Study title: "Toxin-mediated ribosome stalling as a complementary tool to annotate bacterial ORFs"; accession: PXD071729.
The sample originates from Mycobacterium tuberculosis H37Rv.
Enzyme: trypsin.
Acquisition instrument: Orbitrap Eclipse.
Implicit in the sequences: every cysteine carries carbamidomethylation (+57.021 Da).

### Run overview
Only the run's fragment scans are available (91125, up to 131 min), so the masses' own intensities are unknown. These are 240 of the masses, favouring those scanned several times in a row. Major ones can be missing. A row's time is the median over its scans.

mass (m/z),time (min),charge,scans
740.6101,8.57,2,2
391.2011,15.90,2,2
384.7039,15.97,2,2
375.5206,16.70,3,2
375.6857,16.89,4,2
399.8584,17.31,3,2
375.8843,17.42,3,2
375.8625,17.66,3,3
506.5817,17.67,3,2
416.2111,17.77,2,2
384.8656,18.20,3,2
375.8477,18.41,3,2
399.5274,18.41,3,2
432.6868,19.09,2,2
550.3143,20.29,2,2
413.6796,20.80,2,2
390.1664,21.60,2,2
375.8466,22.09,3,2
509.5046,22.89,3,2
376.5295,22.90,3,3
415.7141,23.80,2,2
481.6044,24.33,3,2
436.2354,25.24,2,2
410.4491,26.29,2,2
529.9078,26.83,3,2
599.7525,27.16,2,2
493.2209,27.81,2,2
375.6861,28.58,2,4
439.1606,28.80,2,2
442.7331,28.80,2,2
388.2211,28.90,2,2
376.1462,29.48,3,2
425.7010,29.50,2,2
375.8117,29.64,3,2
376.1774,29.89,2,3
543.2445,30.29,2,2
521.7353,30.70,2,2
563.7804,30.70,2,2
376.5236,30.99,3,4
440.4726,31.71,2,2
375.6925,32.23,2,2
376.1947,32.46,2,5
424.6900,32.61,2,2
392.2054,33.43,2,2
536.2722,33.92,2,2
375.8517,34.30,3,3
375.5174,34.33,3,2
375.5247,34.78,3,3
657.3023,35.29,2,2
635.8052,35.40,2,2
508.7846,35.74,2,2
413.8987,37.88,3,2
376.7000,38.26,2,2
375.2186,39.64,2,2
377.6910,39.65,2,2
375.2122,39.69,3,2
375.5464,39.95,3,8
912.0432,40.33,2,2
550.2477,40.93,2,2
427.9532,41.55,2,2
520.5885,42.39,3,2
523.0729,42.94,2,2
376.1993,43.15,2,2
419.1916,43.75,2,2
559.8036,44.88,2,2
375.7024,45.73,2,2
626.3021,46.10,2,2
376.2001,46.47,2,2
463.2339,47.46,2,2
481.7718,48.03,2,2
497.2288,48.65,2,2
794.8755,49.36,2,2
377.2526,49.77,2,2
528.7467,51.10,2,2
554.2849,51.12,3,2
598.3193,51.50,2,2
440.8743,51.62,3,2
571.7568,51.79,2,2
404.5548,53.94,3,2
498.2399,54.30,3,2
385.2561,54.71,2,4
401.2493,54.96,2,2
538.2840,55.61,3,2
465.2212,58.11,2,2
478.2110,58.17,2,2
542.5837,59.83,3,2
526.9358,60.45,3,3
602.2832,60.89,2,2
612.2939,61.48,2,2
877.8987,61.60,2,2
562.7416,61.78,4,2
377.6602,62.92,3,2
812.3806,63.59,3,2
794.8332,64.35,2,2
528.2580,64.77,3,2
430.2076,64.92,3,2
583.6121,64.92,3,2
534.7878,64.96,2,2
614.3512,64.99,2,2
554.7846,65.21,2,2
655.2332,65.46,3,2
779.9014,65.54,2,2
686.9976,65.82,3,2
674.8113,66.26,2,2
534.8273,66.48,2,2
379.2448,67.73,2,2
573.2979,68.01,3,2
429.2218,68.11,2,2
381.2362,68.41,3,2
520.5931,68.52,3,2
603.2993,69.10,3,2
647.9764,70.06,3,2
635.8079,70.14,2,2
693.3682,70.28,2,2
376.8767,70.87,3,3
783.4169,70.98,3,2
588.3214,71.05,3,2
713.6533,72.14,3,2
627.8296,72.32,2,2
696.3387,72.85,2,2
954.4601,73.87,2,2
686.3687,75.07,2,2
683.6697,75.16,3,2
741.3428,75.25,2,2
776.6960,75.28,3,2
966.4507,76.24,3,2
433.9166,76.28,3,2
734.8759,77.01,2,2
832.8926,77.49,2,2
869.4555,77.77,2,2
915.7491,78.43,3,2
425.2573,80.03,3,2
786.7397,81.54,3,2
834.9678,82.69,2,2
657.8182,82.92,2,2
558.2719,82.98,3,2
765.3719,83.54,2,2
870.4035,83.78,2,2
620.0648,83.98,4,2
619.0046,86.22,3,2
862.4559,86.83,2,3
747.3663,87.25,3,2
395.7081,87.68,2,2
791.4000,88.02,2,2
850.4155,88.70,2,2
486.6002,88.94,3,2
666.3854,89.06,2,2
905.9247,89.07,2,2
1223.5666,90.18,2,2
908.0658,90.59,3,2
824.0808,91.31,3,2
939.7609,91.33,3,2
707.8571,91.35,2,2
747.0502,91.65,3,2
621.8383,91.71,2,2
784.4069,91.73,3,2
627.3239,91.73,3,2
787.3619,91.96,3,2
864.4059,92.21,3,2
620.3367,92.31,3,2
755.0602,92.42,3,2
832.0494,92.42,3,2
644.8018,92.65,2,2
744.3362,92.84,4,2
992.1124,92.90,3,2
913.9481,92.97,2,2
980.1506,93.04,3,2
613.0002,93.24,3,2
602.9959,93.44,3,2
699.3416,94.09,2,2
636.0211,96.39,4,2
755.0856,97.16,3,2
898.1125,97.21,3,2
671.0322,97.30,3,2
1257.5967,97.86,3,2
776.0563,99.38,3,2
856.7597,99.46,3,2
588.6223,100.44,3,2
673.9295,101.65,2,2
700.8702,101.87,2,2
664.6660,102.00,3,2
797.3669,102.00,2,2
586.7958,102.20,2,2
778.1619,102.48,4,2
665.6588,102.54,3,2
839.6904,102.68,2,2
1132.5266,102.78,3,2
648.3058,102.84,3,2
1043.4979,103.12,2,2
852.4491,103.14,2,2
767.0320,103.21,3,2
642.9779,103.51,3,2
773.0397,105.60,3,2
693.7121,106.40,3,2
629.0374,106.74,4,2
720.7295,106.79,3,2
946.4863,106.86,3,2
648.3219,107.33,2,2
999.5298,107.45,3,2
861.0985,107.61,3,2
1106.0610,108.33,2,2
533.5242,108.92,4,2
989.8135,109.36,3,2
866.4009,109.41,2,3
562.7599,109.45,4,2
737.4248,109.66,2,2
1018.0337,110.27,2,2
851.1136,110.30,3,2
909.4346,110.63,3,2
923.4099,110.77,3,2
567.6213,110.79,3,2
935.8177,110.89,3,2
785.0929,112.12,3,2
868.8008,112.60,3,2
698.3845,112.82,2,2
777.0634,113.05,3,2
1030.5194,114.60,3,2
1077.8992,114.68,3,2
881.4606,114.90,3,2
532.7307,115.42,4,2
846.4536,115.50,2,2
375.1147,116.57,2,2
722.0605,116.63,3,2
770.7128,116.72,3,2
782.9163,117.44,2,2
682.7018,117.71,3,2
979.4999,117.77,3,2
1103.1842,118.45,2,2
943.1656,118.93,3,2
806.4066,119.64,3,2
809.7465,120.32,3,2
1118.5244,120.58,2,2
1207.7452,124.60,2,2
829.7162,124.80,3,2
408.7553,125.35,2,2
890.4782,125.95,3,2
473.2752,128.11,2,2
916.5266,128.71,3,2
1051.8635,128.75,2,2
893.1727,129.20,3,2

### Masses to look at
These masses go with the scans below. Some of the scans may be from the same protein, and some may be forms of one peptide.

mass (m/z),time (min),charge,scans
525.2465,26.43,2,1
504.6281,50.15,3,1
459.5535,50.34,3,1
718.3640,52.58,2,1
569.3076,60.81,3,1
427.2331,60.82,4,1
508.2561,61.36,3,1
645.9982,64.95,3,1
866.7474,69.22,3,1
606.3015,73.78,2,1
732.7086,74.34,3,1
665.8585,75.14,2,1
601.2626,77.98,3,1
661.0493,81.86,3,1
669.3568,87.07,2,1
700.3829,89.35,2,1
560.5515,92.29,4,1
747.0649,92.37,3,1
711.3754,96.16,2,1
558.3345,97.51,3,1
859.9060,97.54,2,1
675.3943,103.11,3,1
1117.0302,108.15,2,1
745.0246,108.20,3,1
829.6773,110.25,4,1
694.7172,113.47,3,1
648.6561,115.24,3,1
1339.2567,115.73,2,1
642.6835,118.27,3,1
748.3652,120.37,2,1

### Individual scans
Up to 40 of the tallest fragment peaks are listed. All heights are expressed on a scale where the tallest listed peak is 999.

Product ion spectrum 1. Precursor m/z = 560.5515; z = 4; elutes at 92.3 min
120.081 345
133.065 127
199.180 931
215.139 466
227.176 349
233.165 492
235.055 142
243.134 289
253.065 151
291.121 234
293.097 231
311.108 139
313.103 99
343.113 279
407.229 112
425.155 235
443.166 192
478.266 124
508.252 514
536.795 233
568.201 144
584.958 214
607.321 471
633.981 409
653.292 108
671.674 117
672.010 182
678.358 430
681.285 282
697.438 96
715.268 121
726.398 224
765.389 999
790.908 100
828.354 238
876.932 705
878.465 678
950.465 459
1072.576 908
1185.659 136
Annotated peaks: 199.18 a2, 1072.58 y9, 876.93 y15++, 950.47 y16++, 633.98 y16+++, 227.18 b2, 120.08 immonium F, 536.80 y9++, 584.96 y15+++, 672.01 y17+++ isotope, 1185.66 y10, 671.67 y17+++, 790.91 y13++, 697.44 y6
Interpretation: IILFGDEEHLPYDRPPLSK - probable
Probable second peptide in the scan: ELLSAVFEGR, 2+, precursor 560.80. Ions: 243.13 b2, 508.25 y4, 607.32 y5, 678.36 y6, 765.39 y7

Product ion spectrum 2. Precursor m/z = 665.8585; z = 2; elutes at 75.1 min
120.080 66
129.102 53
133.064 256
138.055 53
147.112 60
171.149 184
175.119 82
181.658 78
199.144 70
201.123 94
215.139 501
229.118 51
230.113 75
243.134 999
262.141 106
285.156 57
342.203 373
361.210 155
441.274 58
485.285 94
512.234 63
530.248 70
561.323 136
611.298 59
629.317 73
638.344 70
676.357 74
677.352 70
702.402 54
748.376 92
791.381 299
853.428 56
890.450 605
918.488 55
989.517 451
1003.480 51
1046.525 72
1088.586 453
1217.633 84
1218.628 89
Annotated peaks: 243.13 b2, 890.45 y8, 215.14 a2, 1088.59 y10, 989.52 y9, 342.20 b3, 791.38 y7, 171.15 internal VV-CO, 361.21 y3, 561.32 y5, 262.14 y2, 201.12 internal SI, 1218.63 y11 isotope, 1217.63 y11, 676.36 y6, 199.14 internal VV, 147.11 y1, 441.27 b4, 129.10 y1-H2O, 229.12 internal EV
Interpretation: IEVVVDDSIVDK - confident

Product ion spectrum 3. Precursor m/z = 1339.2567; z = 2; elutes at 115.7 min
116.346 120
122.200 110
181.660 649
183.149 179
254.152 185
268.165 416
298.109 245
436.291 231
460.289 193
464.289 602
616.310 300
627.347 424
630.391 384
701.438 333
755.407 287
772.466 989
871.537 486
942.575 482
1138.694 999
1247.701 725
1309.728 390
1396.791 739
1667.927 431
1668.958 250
Annotated peaks: 1138.69 y12, 772.47 y8, 1396.79 y15, 464.29 internal PLGPV, 871.54 y9, 942.58 y10, 1667.93 y18, 627.35 internal PLGPVY, 268.17 internal PLG, 630.39 y6, 701.44 y7, 616.31 internal PVYQAG, 460.29 y4, 254.15 internal GPV
Interpretation: LAPLGPVYQAGTLSGNPVAVAAGLATLR - probable

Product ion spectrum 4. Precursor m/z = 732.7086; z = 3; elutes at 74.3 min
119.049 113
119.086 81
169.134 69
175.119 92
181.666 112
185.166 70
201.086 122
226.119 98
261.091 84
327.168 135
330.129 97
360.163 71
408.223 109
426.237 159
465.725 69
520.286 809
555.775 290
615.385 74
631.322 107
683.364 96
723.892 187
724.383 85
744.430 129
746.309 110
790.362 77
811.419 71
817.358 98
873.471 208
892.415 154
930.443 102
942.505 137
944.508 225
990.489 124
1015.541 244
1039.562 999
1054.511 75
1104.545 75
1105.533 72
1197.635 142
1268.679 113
Annotated peaks: 555.78 b12++, 1015.54 y9, 944.51 y8, 873.47 y7, 744.43 y6, 330.13 internal AEE, 175.12 y1, 615.39 y5, 811.42 b8, 185.17 a2
Interpretation: IVHAM(ox)ATAAGNGAAAEEVDLLR - probable
Probable second peptide in the scan: VPAGTPPITPEMVR, 2+, precursor 732.90. Ions: 426.24 b5, 631.32 y5, 1039.56 y9, 1197.64 y11, 1268.68 y12

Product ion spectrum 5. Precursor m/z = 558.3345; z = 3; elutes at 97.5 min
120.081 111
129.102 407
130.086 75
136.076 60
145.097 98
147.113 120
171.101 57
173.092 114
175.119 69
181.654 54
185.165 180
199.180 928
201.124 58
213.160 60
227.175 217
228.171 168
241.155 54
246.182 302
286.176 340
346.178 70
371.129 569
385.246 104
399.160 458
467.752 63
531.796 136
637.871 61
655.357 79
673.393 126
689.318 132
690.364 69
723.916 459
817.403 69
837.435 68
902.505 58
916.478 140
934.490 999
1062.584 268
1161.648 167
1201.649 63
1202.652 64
Annotated peaks: 934.49 y8, 199.18 a2, 723.92 y13++, 129.10 y1-H2O, 286.18 internal ITA, 246.18 y2, 1062.58 y9, 227.18 b2, 185.17 internal IV-CO, 228.17 y2-H2O, 1161.65 y10, 916.48 y8-H2O, 531.80 y9++, 689.32 internal PFTLDD, 673.39 y12++, 147.11 y1, 173.09 internal TA, 120.08 immonium F, 385.25 internal TAIV, 145.10 internal TA-CO, 130.09 y1-NH3, 346.18 internal PFT, 690.36 y6, 837.44 y7, 467.75 y8++, 637.87 y11++, 213.16 internal IV
Interpretation: LITAIVKPFTLDDVK - confident

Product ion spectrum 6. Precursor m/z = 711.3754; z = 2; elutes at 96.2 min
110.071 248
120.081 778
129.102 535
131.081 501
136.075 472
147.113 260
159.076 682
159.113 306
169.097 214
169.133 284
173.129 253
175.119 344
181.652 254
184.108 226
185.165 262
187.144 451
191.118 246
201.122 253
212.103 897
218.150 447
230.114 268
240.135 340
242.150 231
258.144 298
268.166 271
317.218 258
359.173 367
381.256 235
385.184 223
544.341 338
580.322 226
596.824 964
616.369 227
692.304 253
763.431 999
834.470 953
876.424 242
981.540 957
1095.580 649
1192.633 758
Annotated peaks: 763.43 y7, 596.82 y11++, 981.54 y9, 834.47 y8, 212.10 b3-H2O, 120.08 immonium F, 1192.63 y11, 159.08 b2, 1095.58 y10, 129.10 y1-H2O, 131.08 a2, 218.15 y2, 359.17 internal PNF, 240.14 internal AAP, 230.11 b3, 147.11 y1, 317.22 y3, 692.30 internal PNFAFD, 201.12 y2-NH3, 242.15 internal AVA, 616.37 y6, 169.10 internal AP
Interpretation: SAAPNFAFDLAVAK - confident

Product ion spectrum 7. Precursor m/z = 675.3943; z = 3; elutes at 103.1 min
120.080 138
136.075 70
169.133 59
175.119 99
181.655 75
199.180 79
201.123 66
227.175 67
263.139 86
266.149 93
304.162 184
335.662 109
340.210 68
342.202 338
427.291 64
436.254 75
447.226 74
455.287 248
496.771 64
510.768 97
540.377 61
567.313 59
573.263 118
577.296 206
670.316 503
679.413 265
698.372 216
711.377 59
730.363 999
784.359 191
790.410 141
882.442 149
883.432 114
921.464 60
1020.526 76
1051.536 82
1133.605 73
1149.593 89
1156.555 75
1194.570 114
Annotated peaks: 679.41 y7, 120.08 immonium F, 510.77 b9++, 1020.53 b9, 1133.61 b10, 340.21 y7++, 567.31 b10++
Interpretation: LHGLHVTDFLLVPPGALPK - possible

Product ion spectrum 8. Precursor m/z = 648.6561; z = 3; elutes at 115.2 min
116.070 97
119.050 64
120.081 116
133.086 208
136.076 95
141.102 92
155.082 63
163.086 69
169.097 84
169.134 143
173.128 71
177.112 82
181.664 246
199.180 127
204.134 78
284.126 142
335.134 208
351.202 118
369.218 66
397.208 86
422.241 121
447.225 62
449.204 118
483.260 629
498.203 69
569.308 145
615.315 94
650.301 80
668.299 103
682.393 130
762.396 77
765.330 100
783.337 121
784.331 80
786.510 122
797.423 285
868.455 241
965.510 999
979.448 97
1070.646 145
Annotated peaks: 965.51 y9, 483.26 y9++, 797.42 y7, 868.46 y8, 335.13 b3, 569.31 y5, 284.13 internal PAD, 682.39 y6, 783.34 b7, 422.24 y4, 351.20 y3, 449.20 internal YGID, 120.08 immonium F, 668.30 b6, 765.33 b7-H2O, 979.45 b9, 136.08 immonium Y, 615.32 internal PADLFA, 141.10 internal PA-CO, 397.21 internal PADL, 169.10 internal PA, 650.30 b6-H2O, 204.13 y2, 498.20 b4, 447.23 internal ADLF
Interpretation: SGW(kyn)YGIDPVPADLFAFGK - probable

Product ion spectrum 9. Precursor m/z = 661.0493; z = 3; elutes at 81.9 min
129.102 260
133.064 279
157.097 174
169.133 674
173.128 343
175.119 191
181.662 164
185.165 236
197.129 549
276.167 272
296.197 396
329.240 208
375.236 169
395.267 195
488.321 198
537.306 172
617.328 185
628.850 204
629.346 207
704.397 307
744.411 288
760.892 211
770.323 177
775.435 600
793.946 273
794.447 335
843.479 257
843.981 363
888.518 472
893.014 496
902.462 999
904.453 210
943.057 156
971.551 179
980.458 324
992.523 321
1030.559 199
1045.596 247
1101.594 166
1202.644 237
Annotated peaks: 902.46 y8, 169.13 a2, 197.13 b2, 893.01 y17++, 296.20 b3, 843.98 y16++ isotope, 794.45 y15++ isotope, 744.41 y14++, 793.95 y15++, 843.48 y16++, 1202.64 y11, 1030.56 y9, 395.27 b4, 175.12 y1, 375.24 y3, 1101.59 y10
Interpretation: PVVVVATLTAKPESVDTVR - confident
Probable second peptide in the scan: SPTM(ox)LATDLSLR, 2+, precursor 660.85. Ions: 488.32 y4, 704.40 y6, 775.44 y7, 888.52 y8

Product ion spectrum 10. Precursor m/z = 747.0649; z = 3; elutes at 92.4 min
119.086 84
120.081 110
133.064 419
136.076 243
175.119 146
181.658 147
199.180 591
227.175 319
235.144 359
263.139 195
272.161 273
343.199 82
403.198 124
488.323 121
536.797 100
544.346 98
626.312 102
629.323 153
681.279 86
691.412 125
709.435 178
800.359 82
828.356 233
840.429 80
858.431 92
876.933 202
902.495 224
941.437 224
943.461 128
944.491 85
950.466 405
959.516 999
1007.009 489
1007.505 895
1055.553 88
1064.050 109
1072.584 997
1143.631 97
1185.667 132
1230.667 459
Same neutral mass as scan 1, in a different charge state and at about the same time. Shared peaks include scan 1's b2, y9, y9++, y10, y15++ and y16++.
Annotated peaks: 1072.58 y9, 1007.51 y17++ isotope, 199.18 a2, 1007.01 y17++, 950.47 y16++, 227.18 b2, 136.08 immonium Y, 876.93 y15++, 1185.67 y10, 120.08 immonium F, 536.80 y9++, 544.35 b5, 1055.55 y9-NH3
Interpretation: IILFGDEEHLPYDRPPLSK - probable

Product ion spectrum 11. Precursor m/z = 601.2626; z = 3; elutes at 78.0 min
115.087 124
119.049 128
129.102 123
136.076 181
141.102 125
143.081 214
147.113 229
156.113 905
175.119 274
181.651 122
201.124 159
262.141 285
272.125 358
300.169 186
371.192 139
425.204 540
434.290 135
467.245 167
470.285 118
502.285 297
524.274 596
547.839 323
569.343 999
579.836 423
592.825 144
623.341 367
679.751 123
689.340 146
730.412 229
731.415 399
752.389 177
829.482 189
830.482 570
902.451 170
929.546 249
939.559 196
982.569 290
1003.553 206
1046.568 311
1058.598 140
Annotated peaks: -
Interpretation: not identified

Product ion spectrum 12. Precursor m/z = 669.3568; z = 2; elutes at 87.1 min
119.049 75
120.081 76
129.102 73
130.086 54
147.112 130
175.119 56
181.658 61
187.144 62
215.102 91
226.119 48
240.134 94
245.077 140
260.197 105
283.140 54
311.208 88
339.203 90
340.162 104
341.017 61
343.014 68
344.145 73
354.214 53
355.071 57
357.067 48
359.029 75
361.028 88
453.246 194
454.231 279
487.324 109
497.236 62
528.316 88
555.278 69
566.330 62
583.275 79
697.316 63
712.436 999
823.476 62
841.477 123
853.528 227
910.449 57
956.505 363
Annotated peaks: -
Interpretation: no confident match

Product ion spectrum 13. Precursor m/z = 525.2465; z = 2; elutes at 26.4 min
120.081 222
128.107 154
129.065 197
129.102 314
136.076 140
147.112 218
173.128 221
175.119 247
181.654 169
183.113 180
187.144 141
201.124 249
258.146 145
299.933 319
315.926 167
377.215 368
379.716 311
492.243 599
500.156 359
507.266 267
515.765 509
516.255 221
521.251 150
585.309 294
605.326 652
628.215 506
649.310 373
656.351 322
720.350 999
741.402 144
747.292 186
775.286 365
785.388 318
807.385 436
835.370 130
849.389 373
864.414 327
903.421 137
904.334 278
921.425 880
Annotated peaks: 720.35 y6, 921.43 y9, 605.33 y5, 492.24 y4, 807.39 y7, 377.22 y3, 864.41 y8, 175.12 y1, 129.07 b2, 903.42 y9-H2O
Interpretation: GAGGSDLDTTR - confident

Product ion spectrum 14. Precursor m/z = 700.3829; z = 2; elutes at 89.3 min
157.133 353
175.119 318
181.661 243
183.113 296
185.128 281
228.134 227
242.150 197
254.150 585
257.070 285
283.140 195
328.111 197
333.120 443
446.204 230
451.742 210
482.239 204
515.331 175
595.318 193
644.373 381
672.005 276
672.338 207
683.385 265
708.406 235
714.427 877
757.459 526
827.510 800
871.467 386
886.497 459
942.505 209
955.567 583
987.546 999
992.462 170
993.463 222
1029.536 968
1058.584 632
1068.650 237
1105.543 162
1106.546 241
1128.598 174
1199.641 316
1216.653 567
Annotated peaks: 987.55 b10-H2O, 1029.54 y9, 254.15 b3-H2O, 871.47 y7, 175.12 y1, 1199.64 y11, 183.11 b2-H2O, 708.41 y6, 942.51 y8, 482.24 y4, 595.32 y5, 1128.60 y10
Interpretation: VTAVSAYLISYGR - confident
Probable second peptide in the scan: LAGTATEIEQVLR, 2+, precursor 700.89. Ions: 185.13 b2, 242.15 b3, 515.33 y4, 644.37 y5, 757.46 y6, 886.50 y7, 1058.58 y9, 1216.65 y11

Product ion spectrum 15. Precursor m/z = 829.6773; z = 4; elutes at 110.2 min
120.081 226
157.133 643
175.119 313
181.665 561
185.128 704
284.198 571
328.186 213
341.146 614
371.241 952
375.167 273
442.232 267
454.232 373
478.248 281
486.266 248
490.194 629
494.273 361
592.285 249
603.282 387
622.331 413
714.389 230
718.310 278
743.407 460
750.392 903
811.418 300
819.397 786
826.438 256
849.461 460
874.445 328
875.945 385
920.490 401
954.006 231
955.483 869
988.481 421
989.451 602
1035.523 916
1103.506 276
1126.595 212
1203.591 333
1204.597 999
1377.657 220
Annotated peaks: 1035.52 y9, 750.39 y6, 819.40 y14++, 490.19 internal PYND, 849.46 y7, 622.33 y5, 920.49 y8, 603.28 internal PYNDI, 875.95 y15++, 494.27 y4, 175.12 y1, 718.31 internal PYNDID, 375.17 internal PYN, 442.23 b5, 120.08 immonium F
Interpretation: GLPSSPGVTGAAAADTIVLPYNDIDAVQQTFAR - probable

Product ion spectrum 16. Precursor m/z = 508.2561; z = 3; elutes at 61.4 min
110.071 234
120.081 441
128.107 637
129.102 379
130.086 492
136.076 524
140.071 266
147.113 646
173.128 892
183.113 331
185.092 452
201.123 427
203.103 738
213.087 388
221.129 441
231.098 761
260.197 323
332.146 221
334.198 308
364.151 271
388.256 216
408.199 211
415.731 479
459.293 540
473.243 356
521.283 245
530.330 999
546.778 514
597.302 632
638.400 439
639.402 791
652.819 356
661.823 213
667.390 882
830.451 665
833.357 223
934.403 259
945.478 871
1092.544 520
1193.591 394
Annotated peaks: 530.33 y6, 173.13 a2, 667.39 y7, 945.48 y9, 231.10 internal TE, 203.10 internal TE-CO, 830.45 y8, 147.11 y1, 597.30 y11++, 459.29 y5, 136.08 immonium Y, 1092.54 y10, 546.78 y10++, 130.09 y1-NH3, 415.73 y8++, 120.08 immonium F, 201.12 b2, 1193.59 y11, 213.09 internal TE-H2O, 129.10 y1-H2O, 473.24 y9++, 652.82 y12-H2O++, 183.11 b2-H2O, 260.20 y2, 334.20 y7++, 364.15 internal TFD, 110.07 immonium H, 332.15 internal TET, 388.26 y4, 661.82 y12++
Interpretation: VTETFDYHAAGAIK - confident

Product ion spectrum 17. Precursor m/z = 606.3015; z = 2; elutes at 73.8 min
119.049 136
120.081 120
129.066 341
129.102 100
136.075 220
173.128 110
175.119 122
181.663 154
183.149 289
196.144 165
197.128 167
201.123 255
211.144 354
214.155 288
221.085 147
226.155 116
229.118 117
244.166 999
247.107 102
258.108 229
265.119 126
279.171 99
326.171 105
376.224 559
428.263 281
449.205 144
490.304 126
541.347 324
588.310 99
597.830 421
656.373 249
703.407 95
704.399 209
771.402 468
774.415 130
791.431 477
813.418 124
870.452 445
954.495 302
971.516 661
Annotated peaks: 244.17 y2, 791.43 y7, 129.07 b2, 954.50 y8, 258.11 b3, 136.08 immonium Y, 704.40 y6, 449.21 internal SVDF, 490.30 y4, 120.08 immonium F, 226.16 y2-H2O, 129.10 y1-H2O, 588.31 y5-NH3
Interpretation: GAEYSVDFVPK - confident

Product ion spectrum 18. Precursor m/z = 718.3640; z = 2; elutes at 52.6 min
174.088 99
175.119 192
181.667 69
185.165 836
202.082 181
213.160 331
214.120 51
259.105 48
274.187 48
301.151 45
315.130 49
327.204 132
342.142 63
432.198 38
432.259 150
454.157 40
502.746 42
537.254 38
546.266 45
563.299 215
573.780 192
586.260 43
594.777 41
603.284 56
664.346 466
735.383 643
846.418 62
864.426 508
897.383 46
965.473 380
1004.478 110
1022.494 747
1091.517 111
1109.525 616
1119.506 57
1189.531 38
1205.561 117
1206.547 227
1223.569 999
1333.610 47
Annotated peaks: 1223.57 y12, 185.17 a2, 1022.49 y10, 735.38 y7, 1109.53 y11, 864.43 y8, 664.35 y6, 965.47 y9, 213.16 b2, 1206.55 y12-NH3, 563.30 y5, 175.12 y1, 202.08 internal NS, 432.26 y4, 327.20 b3, 1205.56 y12-H2O, 1091.52 b11, 1004.48 b10, 174.09 internal NS-CO, 846.42 y8-H2O, 603.28 y12-H2O++, 214.12 internal VN, 274.19 y2, 259.11 internal NSG, 546.27 y5-NH3, 301.15 internal VNS, 502.75 y10-H2O++
Interpretation: LVNSGTEATMSAVR - confident

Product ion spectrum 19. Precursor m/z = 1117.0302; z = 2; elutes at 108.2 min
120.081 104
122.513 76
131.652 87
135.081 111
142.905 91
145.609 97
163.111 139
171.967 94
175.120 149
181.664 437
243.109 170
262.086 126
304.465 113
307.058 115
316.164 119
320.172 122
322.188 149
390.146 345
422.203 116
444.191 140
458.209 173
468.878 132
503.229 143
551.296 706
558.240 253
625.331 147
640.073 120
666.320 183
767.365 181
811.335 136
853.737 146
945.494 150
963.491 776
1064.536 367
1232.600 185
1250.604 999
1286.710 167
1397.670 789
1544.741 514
Annotated peaks: 1250.60 y12, 1397.67 y13, 963.49 y9, 551.30 y5, 1544.74 y14, 1064.54 y10, 390.15 b4, 1232.60 y12-H2O, 666.32 y6, 767.37 y7, 243.11 b3, 175.12 y1, 625.33 b7-CH4SO, 503.23 b5, 262.09 internal NM(ox), 316.16 y3-NH3, 120.08 immonium F
Interpretation: AGNM(ox)LSVFFGETPVTDFASAR - confident

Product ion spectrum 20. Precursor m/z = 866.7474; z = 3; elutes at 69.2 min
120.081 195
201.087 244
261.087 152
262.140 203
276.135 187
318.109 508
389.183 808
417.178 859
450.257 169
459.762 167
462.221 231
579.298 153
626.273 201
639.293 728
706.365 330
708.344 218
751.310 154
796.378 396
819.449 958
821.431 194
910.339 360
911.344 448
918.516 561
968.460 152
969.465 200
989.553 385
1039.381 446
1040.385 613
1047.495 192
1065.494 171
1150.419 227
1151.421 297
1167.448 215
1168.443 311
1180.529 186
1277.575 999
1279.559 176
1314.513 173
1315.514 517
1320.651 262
Annotated peaks: 1277.58 y11, 819.45 b10, 639.29 y11++, 918.52 b11, 989.55 b12, 706.37 b9, 1320.65 b15, 201.09 internal AE, 708.34 y6, 821.43 y7, 1047.50 y9-H2O, 1180.53 y10, 1065.49 y9, 450.26 y4, 459.76 b11++, 579.30 y5
Interpretation: AALAHAGGGIVAESDPDDELEETTTK isolated at M+1 - probable

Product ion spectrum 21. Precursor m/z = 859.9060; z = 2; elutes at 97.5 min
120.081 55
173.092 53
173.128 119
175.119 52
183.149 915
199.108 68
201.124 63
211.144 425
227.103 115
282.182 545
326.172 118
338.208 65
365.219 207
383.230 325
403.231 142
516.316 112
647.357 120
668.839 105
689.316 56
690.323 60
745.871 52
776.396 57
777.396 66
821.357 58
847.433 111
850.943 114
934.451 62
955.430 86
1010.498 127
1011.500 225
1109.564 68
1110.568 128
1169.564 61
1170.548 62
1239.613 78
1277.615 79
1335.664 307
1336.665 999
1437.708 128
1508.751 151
Annotated peaks: 173.13 a2, 955.43 y7, 201.12 b2, 1169.56 y9, 120.08 immonium F, 175.12 y1
Interpretation: SLSDFTIQTSDWYR - probable
Probable second peptide in the scan: PIATPEVYAEMLGQAK, 2+, precursor 859.45. Ions: 211.14 b2, 282.18 b3, 383.23 b4, 403.23 y4, 516.32 y5, 647.36 y6, 776.40 y7, 847.43 y8, 1010.50 y9, 1109.56 y10, 1335.66 y12

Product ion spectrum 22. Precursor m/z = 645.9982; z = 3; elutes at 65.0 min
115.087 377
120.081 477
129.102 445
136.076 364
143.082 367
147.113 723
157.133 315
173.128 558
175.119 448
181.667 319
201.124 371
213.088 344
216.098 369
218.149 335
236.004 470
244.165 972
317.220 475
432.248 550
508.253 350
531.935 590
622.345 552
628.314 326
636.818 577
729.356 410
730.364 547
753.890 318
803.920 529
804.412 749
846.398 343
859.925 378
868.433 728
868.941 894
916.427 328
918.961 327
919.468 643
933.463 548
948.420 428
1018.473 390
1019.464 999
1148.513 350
Relative to scan 16, the neutral mass is about 413.23 Da heavier. Shared peaks include scan 16's b2 and y1. Moved by the same mass, divided by the ion's charge: scan 16's y8++ to 622.35 (y12++ here), y11++ to 803.92 (y15++ here), y12++ to 868.43 (y16++ here).
Annotated peaks: 868.94 y16++ isotope, 868.43 y16++, 147.11 y1, 919.47 y17++ isotope, 173.13 a2, 622.35 y12++, 432.25 y4, 803.92 y15++, 120.08 immonium F, 317.22 y3, 129.10 y1-H2O, 859.93 y16-NH3++, 201.12 b2, 136.08 immonium Y, 918.96 y17++
Interpretation: VTETFDYHAAGAIKN(deam)GLK - probable

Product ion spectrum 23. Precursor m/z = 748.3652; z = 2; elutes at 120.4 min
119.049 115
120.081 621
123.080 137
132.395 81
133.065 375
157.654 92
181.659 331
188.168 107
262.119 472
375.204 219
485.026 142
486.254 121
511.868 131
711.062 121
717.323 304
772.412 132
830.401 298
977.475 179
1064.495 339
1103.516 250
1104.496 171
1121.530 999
Annotated peaks: 1121.53 b10, 1064.50 b9, 1103.52 b10-H2O, 375.20 y3, 1104.50 b10-NH3
Interpretation: HVQERDVEAGEAR - possible

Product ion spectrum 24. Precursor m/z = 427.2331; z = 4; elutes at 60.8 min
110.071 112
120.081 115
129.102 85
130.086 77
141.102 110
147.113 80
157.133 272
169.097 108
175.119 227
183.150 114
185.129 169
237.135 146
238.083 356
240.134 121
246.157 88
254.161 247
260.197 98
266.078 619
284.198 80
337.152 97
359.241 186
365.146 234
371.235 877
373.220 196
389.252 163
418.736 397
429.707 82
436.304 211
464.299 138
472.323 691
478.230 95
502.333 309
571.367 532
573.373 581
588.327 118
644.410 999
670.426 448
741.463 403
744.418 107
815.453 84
Annotated peaks: 254.16 b2, 175.12 y1, 436.30 a4, 237.14 b2-NH3, 464.30 b4, 588.33 y4, 110.07 immonium H, 744.42 y6, 815.45 y7
Interpretation: RPPIPGSDAAGVHYLR - probable

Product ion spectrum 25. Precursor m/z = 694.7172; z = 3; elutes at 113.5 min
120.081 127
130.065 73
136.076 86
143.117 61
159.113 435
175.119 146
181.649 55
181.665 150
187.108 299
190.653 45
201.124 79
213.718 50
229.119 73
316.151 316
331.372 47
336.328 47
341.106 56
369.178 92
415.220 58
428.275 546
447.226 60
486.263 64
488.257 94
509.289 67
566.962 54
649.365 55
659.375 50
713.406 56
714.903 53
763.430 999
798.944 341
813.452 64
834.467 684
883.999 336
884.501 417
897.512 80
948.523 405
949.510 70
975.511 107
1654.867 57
Annotated peaks: 763.43 y14++, 834.47 y16++, 428.28 y3, 159.11 a2, 884.50 y17++ isotope, 948.52 y18++, 798.94 y15++, 884.00 y17++, 316.15 b3, 187.11 b2, 175.12 y1, 120.08 immonium F, 369.18 internal PAAE, 201.12 internal VE-CO, 229.12 internal VE, 486.26 b5, 415.22 b4, 1654.87 b17, 713.41 y6, 714.90 y13++
Interpretation: SVEVAAPAAELFAIVADPRR - confident

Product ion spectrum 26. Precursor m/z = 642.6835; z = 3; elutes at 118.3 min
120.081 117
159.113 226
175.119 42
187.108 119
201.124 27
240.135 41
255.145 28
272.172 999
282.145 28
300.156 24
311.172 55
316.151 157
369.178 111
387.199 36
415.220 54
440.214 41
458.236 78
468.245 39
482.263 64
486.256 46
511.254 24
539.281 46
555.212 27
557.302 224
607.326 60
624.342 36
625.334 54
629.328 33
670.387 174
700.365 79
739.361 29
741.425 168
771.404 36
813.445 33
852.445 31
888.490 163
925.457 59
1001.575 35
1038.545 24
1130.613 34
Relative to scan 25, the neutral mass is about 156.10 Da lighter. Recurring here: scan 25's b2, b3, b4, b5 and y1. Moved by the same mass: that scan's y3 to 272.17 (y2 here).
Annotated peaks: 272.17 y2, 159.11 a2, 670.39 y6, 741.43 y7, 888.49 y8, 316.15 b3, 187.11 b2, 120.08 immonium F, 369.18 internal PAAE, 458.24 y4, 482.26 internal PAAEL, 925.46 b10, 311.17 internal AAPA, 415.22 b4, 539.28 b6-H2O, 486.26 b5, 175.12 y1, 240.14 internal AAP, 468.25 b5-H2O, 387.20 y3, 1001.58 y9, 1130.61 y10, 629.33 internal PAAELF, 282.15 internal EVA-H2O, 255.15 y2-NH3, 1038.55 b11, 300.16 internal EVA
Interpretation: SVEVAAPAAELFAIVADPR - confident

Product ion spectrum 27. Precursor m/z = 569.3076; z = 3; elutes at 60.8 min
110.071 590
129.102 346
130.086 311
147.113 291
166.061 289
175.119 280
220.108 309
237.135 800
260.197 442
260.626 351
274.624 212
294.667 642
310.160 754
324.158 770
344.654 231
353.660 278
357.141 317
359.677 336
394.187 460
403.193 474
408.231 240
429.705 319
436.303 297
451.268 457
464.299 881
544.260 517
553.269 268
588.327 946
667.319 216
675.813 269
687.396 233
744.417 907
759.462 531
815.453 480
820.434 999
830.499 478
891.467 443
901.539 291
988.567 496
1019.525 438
The same neutral mass as scan 24, at another charge and at about the same time. Recurring here: that scan's b4, y1, y4, y6 and y7.
Annotated peaks: 820.43 b8, 588.33 y4, 744.42 y6, 464.30 b4, 237.14 b2-NH3, 294.67 y4++, 110.07 immonium H, 815.45 y7, 451.27 y3, 891.47 b9, 1019.53 b11, 357.14 internal PGSD, 436.30 a4, 175.12 y1, 408.23 y7++, 687.40 y5
Interpretation: RPPIPGSDAAGVHYLR - confident
Probable second peptide in the scan: VHICHASAAGTVEILK, 3+, precursor 569.31. Ions: 147.11 y1, 260.20 y2, 759.46 y7, 830.50 y8, 901.54 y9, 988.57 y10

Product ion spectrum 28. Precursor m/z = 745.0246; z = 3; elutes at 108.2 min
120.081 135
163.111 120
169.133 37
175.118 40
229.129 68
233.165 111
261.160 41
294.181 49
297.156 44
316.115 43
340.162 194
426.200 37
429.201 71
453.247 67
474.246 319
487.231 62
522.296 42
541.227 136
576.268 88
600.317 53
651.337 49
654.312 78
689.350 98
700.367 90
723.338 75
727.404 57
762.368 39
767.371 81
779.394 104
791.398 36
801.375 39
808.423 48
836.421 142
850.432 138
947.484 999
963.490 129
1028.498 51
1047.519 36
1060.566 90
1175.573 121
The same neutral mass as scan 19, in a different charge state and at about the same time. The peaks in common include that scan's y1, y7 and y9.
Annotated peaks: 120.08 immonium F, 963.49 y9, 1175.57 y11-H2O, 767.37 y7, 229.13 y2-NH3, 175.12 y1, 1047.52 y10-NH3
Interpretation: AGNM(ox)LSVFFGETPVTDFASAR - possible
Probable second peptide in the scan: FIGEEIFPGGQLPAQEDIFK, 3+, precursor 745.72. Ions: 261.16 b2, 294.18 y2, 522.30 y4, 576.27 b5, 651.34 y5, 689.35 b6, 779.39 y6, 836.42 b7, 850.43 y7, 947.48 y8, 1060.57 y9

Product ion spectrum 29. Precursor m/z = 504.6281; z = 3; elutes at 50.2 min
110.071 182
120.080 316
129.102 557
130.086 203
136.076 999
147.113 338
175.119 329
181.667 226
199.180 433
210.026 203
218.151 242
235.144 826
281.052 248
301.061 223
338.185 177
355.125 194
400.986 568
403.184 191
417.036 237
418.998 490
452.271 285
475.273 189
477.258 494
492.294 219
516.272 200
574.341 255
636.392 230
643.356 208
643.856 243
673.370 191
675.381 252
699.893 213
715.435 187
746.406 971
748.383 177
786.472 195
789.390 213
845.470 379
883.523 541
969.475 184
Annotated peaks: 129.10 y1-H2O, 883.52 y9, 199.18 a2, 147.11 y1, 643.86 y13++ isotope, 218.15 y2, 492.29 b5, 699.89 y14++, 643.36 y13++, 130.09 y1-NH3, 786.47 y8, 403.18 internal GHAH, 715.44 y7, 110.07 immonium H
Interpretation: ILGHAHPAVVEAVAK - confident

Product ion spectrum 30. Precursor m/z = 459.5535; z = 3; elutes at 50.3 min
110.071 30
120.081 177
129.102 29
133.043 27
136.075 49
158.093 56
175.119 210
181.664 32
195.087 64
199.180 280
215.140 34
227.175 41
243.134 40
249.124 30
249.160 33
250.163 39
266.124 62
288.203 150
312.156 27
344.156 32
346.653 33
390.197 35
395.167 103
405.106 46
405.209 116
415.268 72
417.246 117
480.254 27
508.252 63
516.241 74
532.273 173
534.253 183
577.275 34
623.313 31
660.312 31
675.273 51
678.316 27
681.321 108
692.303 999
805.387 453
Annotated peaks: 175.12 y1, 534.25 y4, 120.08 immonium F, 405.21 y3, 681.32 y5, 395.17 b4, 516.24 y4-H2O, 195.09 b2, 508.25 b5, 266.12 b3, 158.09 y1-NH3, 577.28 b6-H2O, 660.31 y11++, 110.07 immonium H, 678.32 b7-H2O, 480.25 a5
Interpretation: GHAELSTFETER - confident
Probable second peptide in the scan: ILCDEIR, 2+, precursor 459.74. Ions: 227.18 b2, 288.20 y2, 417.25 y3, 532.27 y4, 692.30 y5, 805.39 y6

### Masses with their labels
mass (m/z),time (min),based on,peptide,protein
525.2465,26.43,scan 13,GAGGSDLDTTR,Transmembrane protein (P71599)
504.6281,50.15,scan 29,ILGHAHPAVVEAVAK,hemL
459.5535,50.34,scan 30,GHAELSTFETER,fadD30
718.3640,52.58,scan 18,LVNSGTEATMSAVR,hemL
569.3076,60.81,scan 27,RPPIPGSDAAGVHYLR,Probable reductase (P95146)
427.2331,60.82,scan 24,RPPIPGSDAAGVHYLR,Probable reductase (P95146)
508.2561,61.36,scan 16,VTETFDYHAAGAIK,Rv0088 (or a close relative)
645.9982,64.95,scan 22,VTETFDYHAAGAIKN(deam)GLK,Rv0088 (or a close relative)
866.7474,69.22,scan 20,AALAHAGGGIVAESDPDDELEETTTK isolated at M+1,menF
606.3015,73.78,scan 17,GAEYSVDFVPK,glnB
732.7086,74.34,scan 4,IVHAM(ox)ATAAGNGAAAEEVDLLR,Transmembrane protein (P71599)
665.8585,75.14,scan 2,IEVVVDDSIVDK,glnB
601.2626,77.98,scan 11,unassigned,-
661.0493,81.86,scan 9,PVVVVATLTAKPESVDTVR,Antibiotic biosynthesis monooxygenase domain-containing protein (A0A655AEI3)
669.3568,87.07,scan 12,unassigned,-
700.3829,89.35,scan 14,VTAVSAYLISYGR,fadD30
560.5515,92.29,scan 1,IILFGDEEHLPYDRPPLSK,Probable reductase (P95146)
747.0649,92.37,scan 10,IILFGDEEHLPYDRPPLSK,Probable reductase (P95146)
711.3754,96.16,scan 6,SAAPNFAFDLAVAK,fadD30
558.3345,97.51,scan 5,LITAIVKPFTLDDVK,glnB
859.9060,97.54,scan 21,SLSDFTIQTSDWYR,Probable reductase (P95146)
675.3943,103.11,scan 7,LHGLHVTDFLLVPPGALPK (uncertain),"fadD30, if the peptide is right"
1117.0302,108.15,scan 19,AGNM(ox)LSVFFGETPVTDFASAR,hemL
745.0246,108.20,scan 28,AGNM(ox)LSVFFGETPVTDFASAR (uncertain),"hemL, if the peptide is right"
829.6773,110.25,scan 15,GLPSSPGVTGAAAADTIVLPYNDIDAVQQTFAR,hemL
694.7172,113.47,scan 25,SVEVAAPAAELFAIVADPRR,Rv0088 (or a close relative)
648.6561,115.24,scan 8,SGW(kyn)YGIDPVPADLFAFGK,hemL
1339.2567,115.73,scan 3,LAPLGPVYQAGTLSGNPVAVAAGLATLR,hemL
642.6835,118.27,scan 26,SVEVAAPAAELFAIVADPR,Rv0088 (or a close relative)
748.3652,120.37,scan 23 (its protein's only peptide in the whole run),HVQERDVEAGEAR (uncertain),"Uncharacterized protein (A0A655JT07), if the peptide is right (rests on one peptide)"

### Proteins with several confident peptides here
- Scans 1, 10, 21, 24 and 27: 3 peptides of Probable reductase (Rv1869c, P95146). These scans cover residues 32-50, 58-71 and 116-131 of its 411 residues.
- Scans 2, 5 and 17: 3 peptides of Nitrogen regulatory protein P-II (glnB, P9WN31). These scans cover residues 3-17, 48-58 and 61-72 of its 112 residues.
- Scans 3, 8, 15, 18, 19 and 29: 6 peptides of Glutamate-1-semialdehyde 2,1-aminomutase (hemL, P9WMN9). These scans cover residues 77-91, 125-138, 193-225, 280-297, 318-345 and 382-402 of its 462 residues. Scan 28 may belong here too.
- Scans 4 and 13: 2 peptides of Transmembrane protein (Rv0029, P71599). These scans cover residues 129-139 and 288-309 of its 365 residues.
- Scans 6, 14 and 30: 3 peptides of Probable long-chain-fatty-acid--AMP ligase FadD30 (fadD30, P9WQ57). These scans cover residues 45-57, 266-279 and 360-371 of its 585 residues. Scan 7 may belong here too.
- Scans 16, 22, 25 and 26: 4 peptides of Uncharacterized protein Rv0088 (Rv0088, P9WM73). These scans cover residues 81-100 and 176-193 of its 224 residues. Each could also come from a close relative.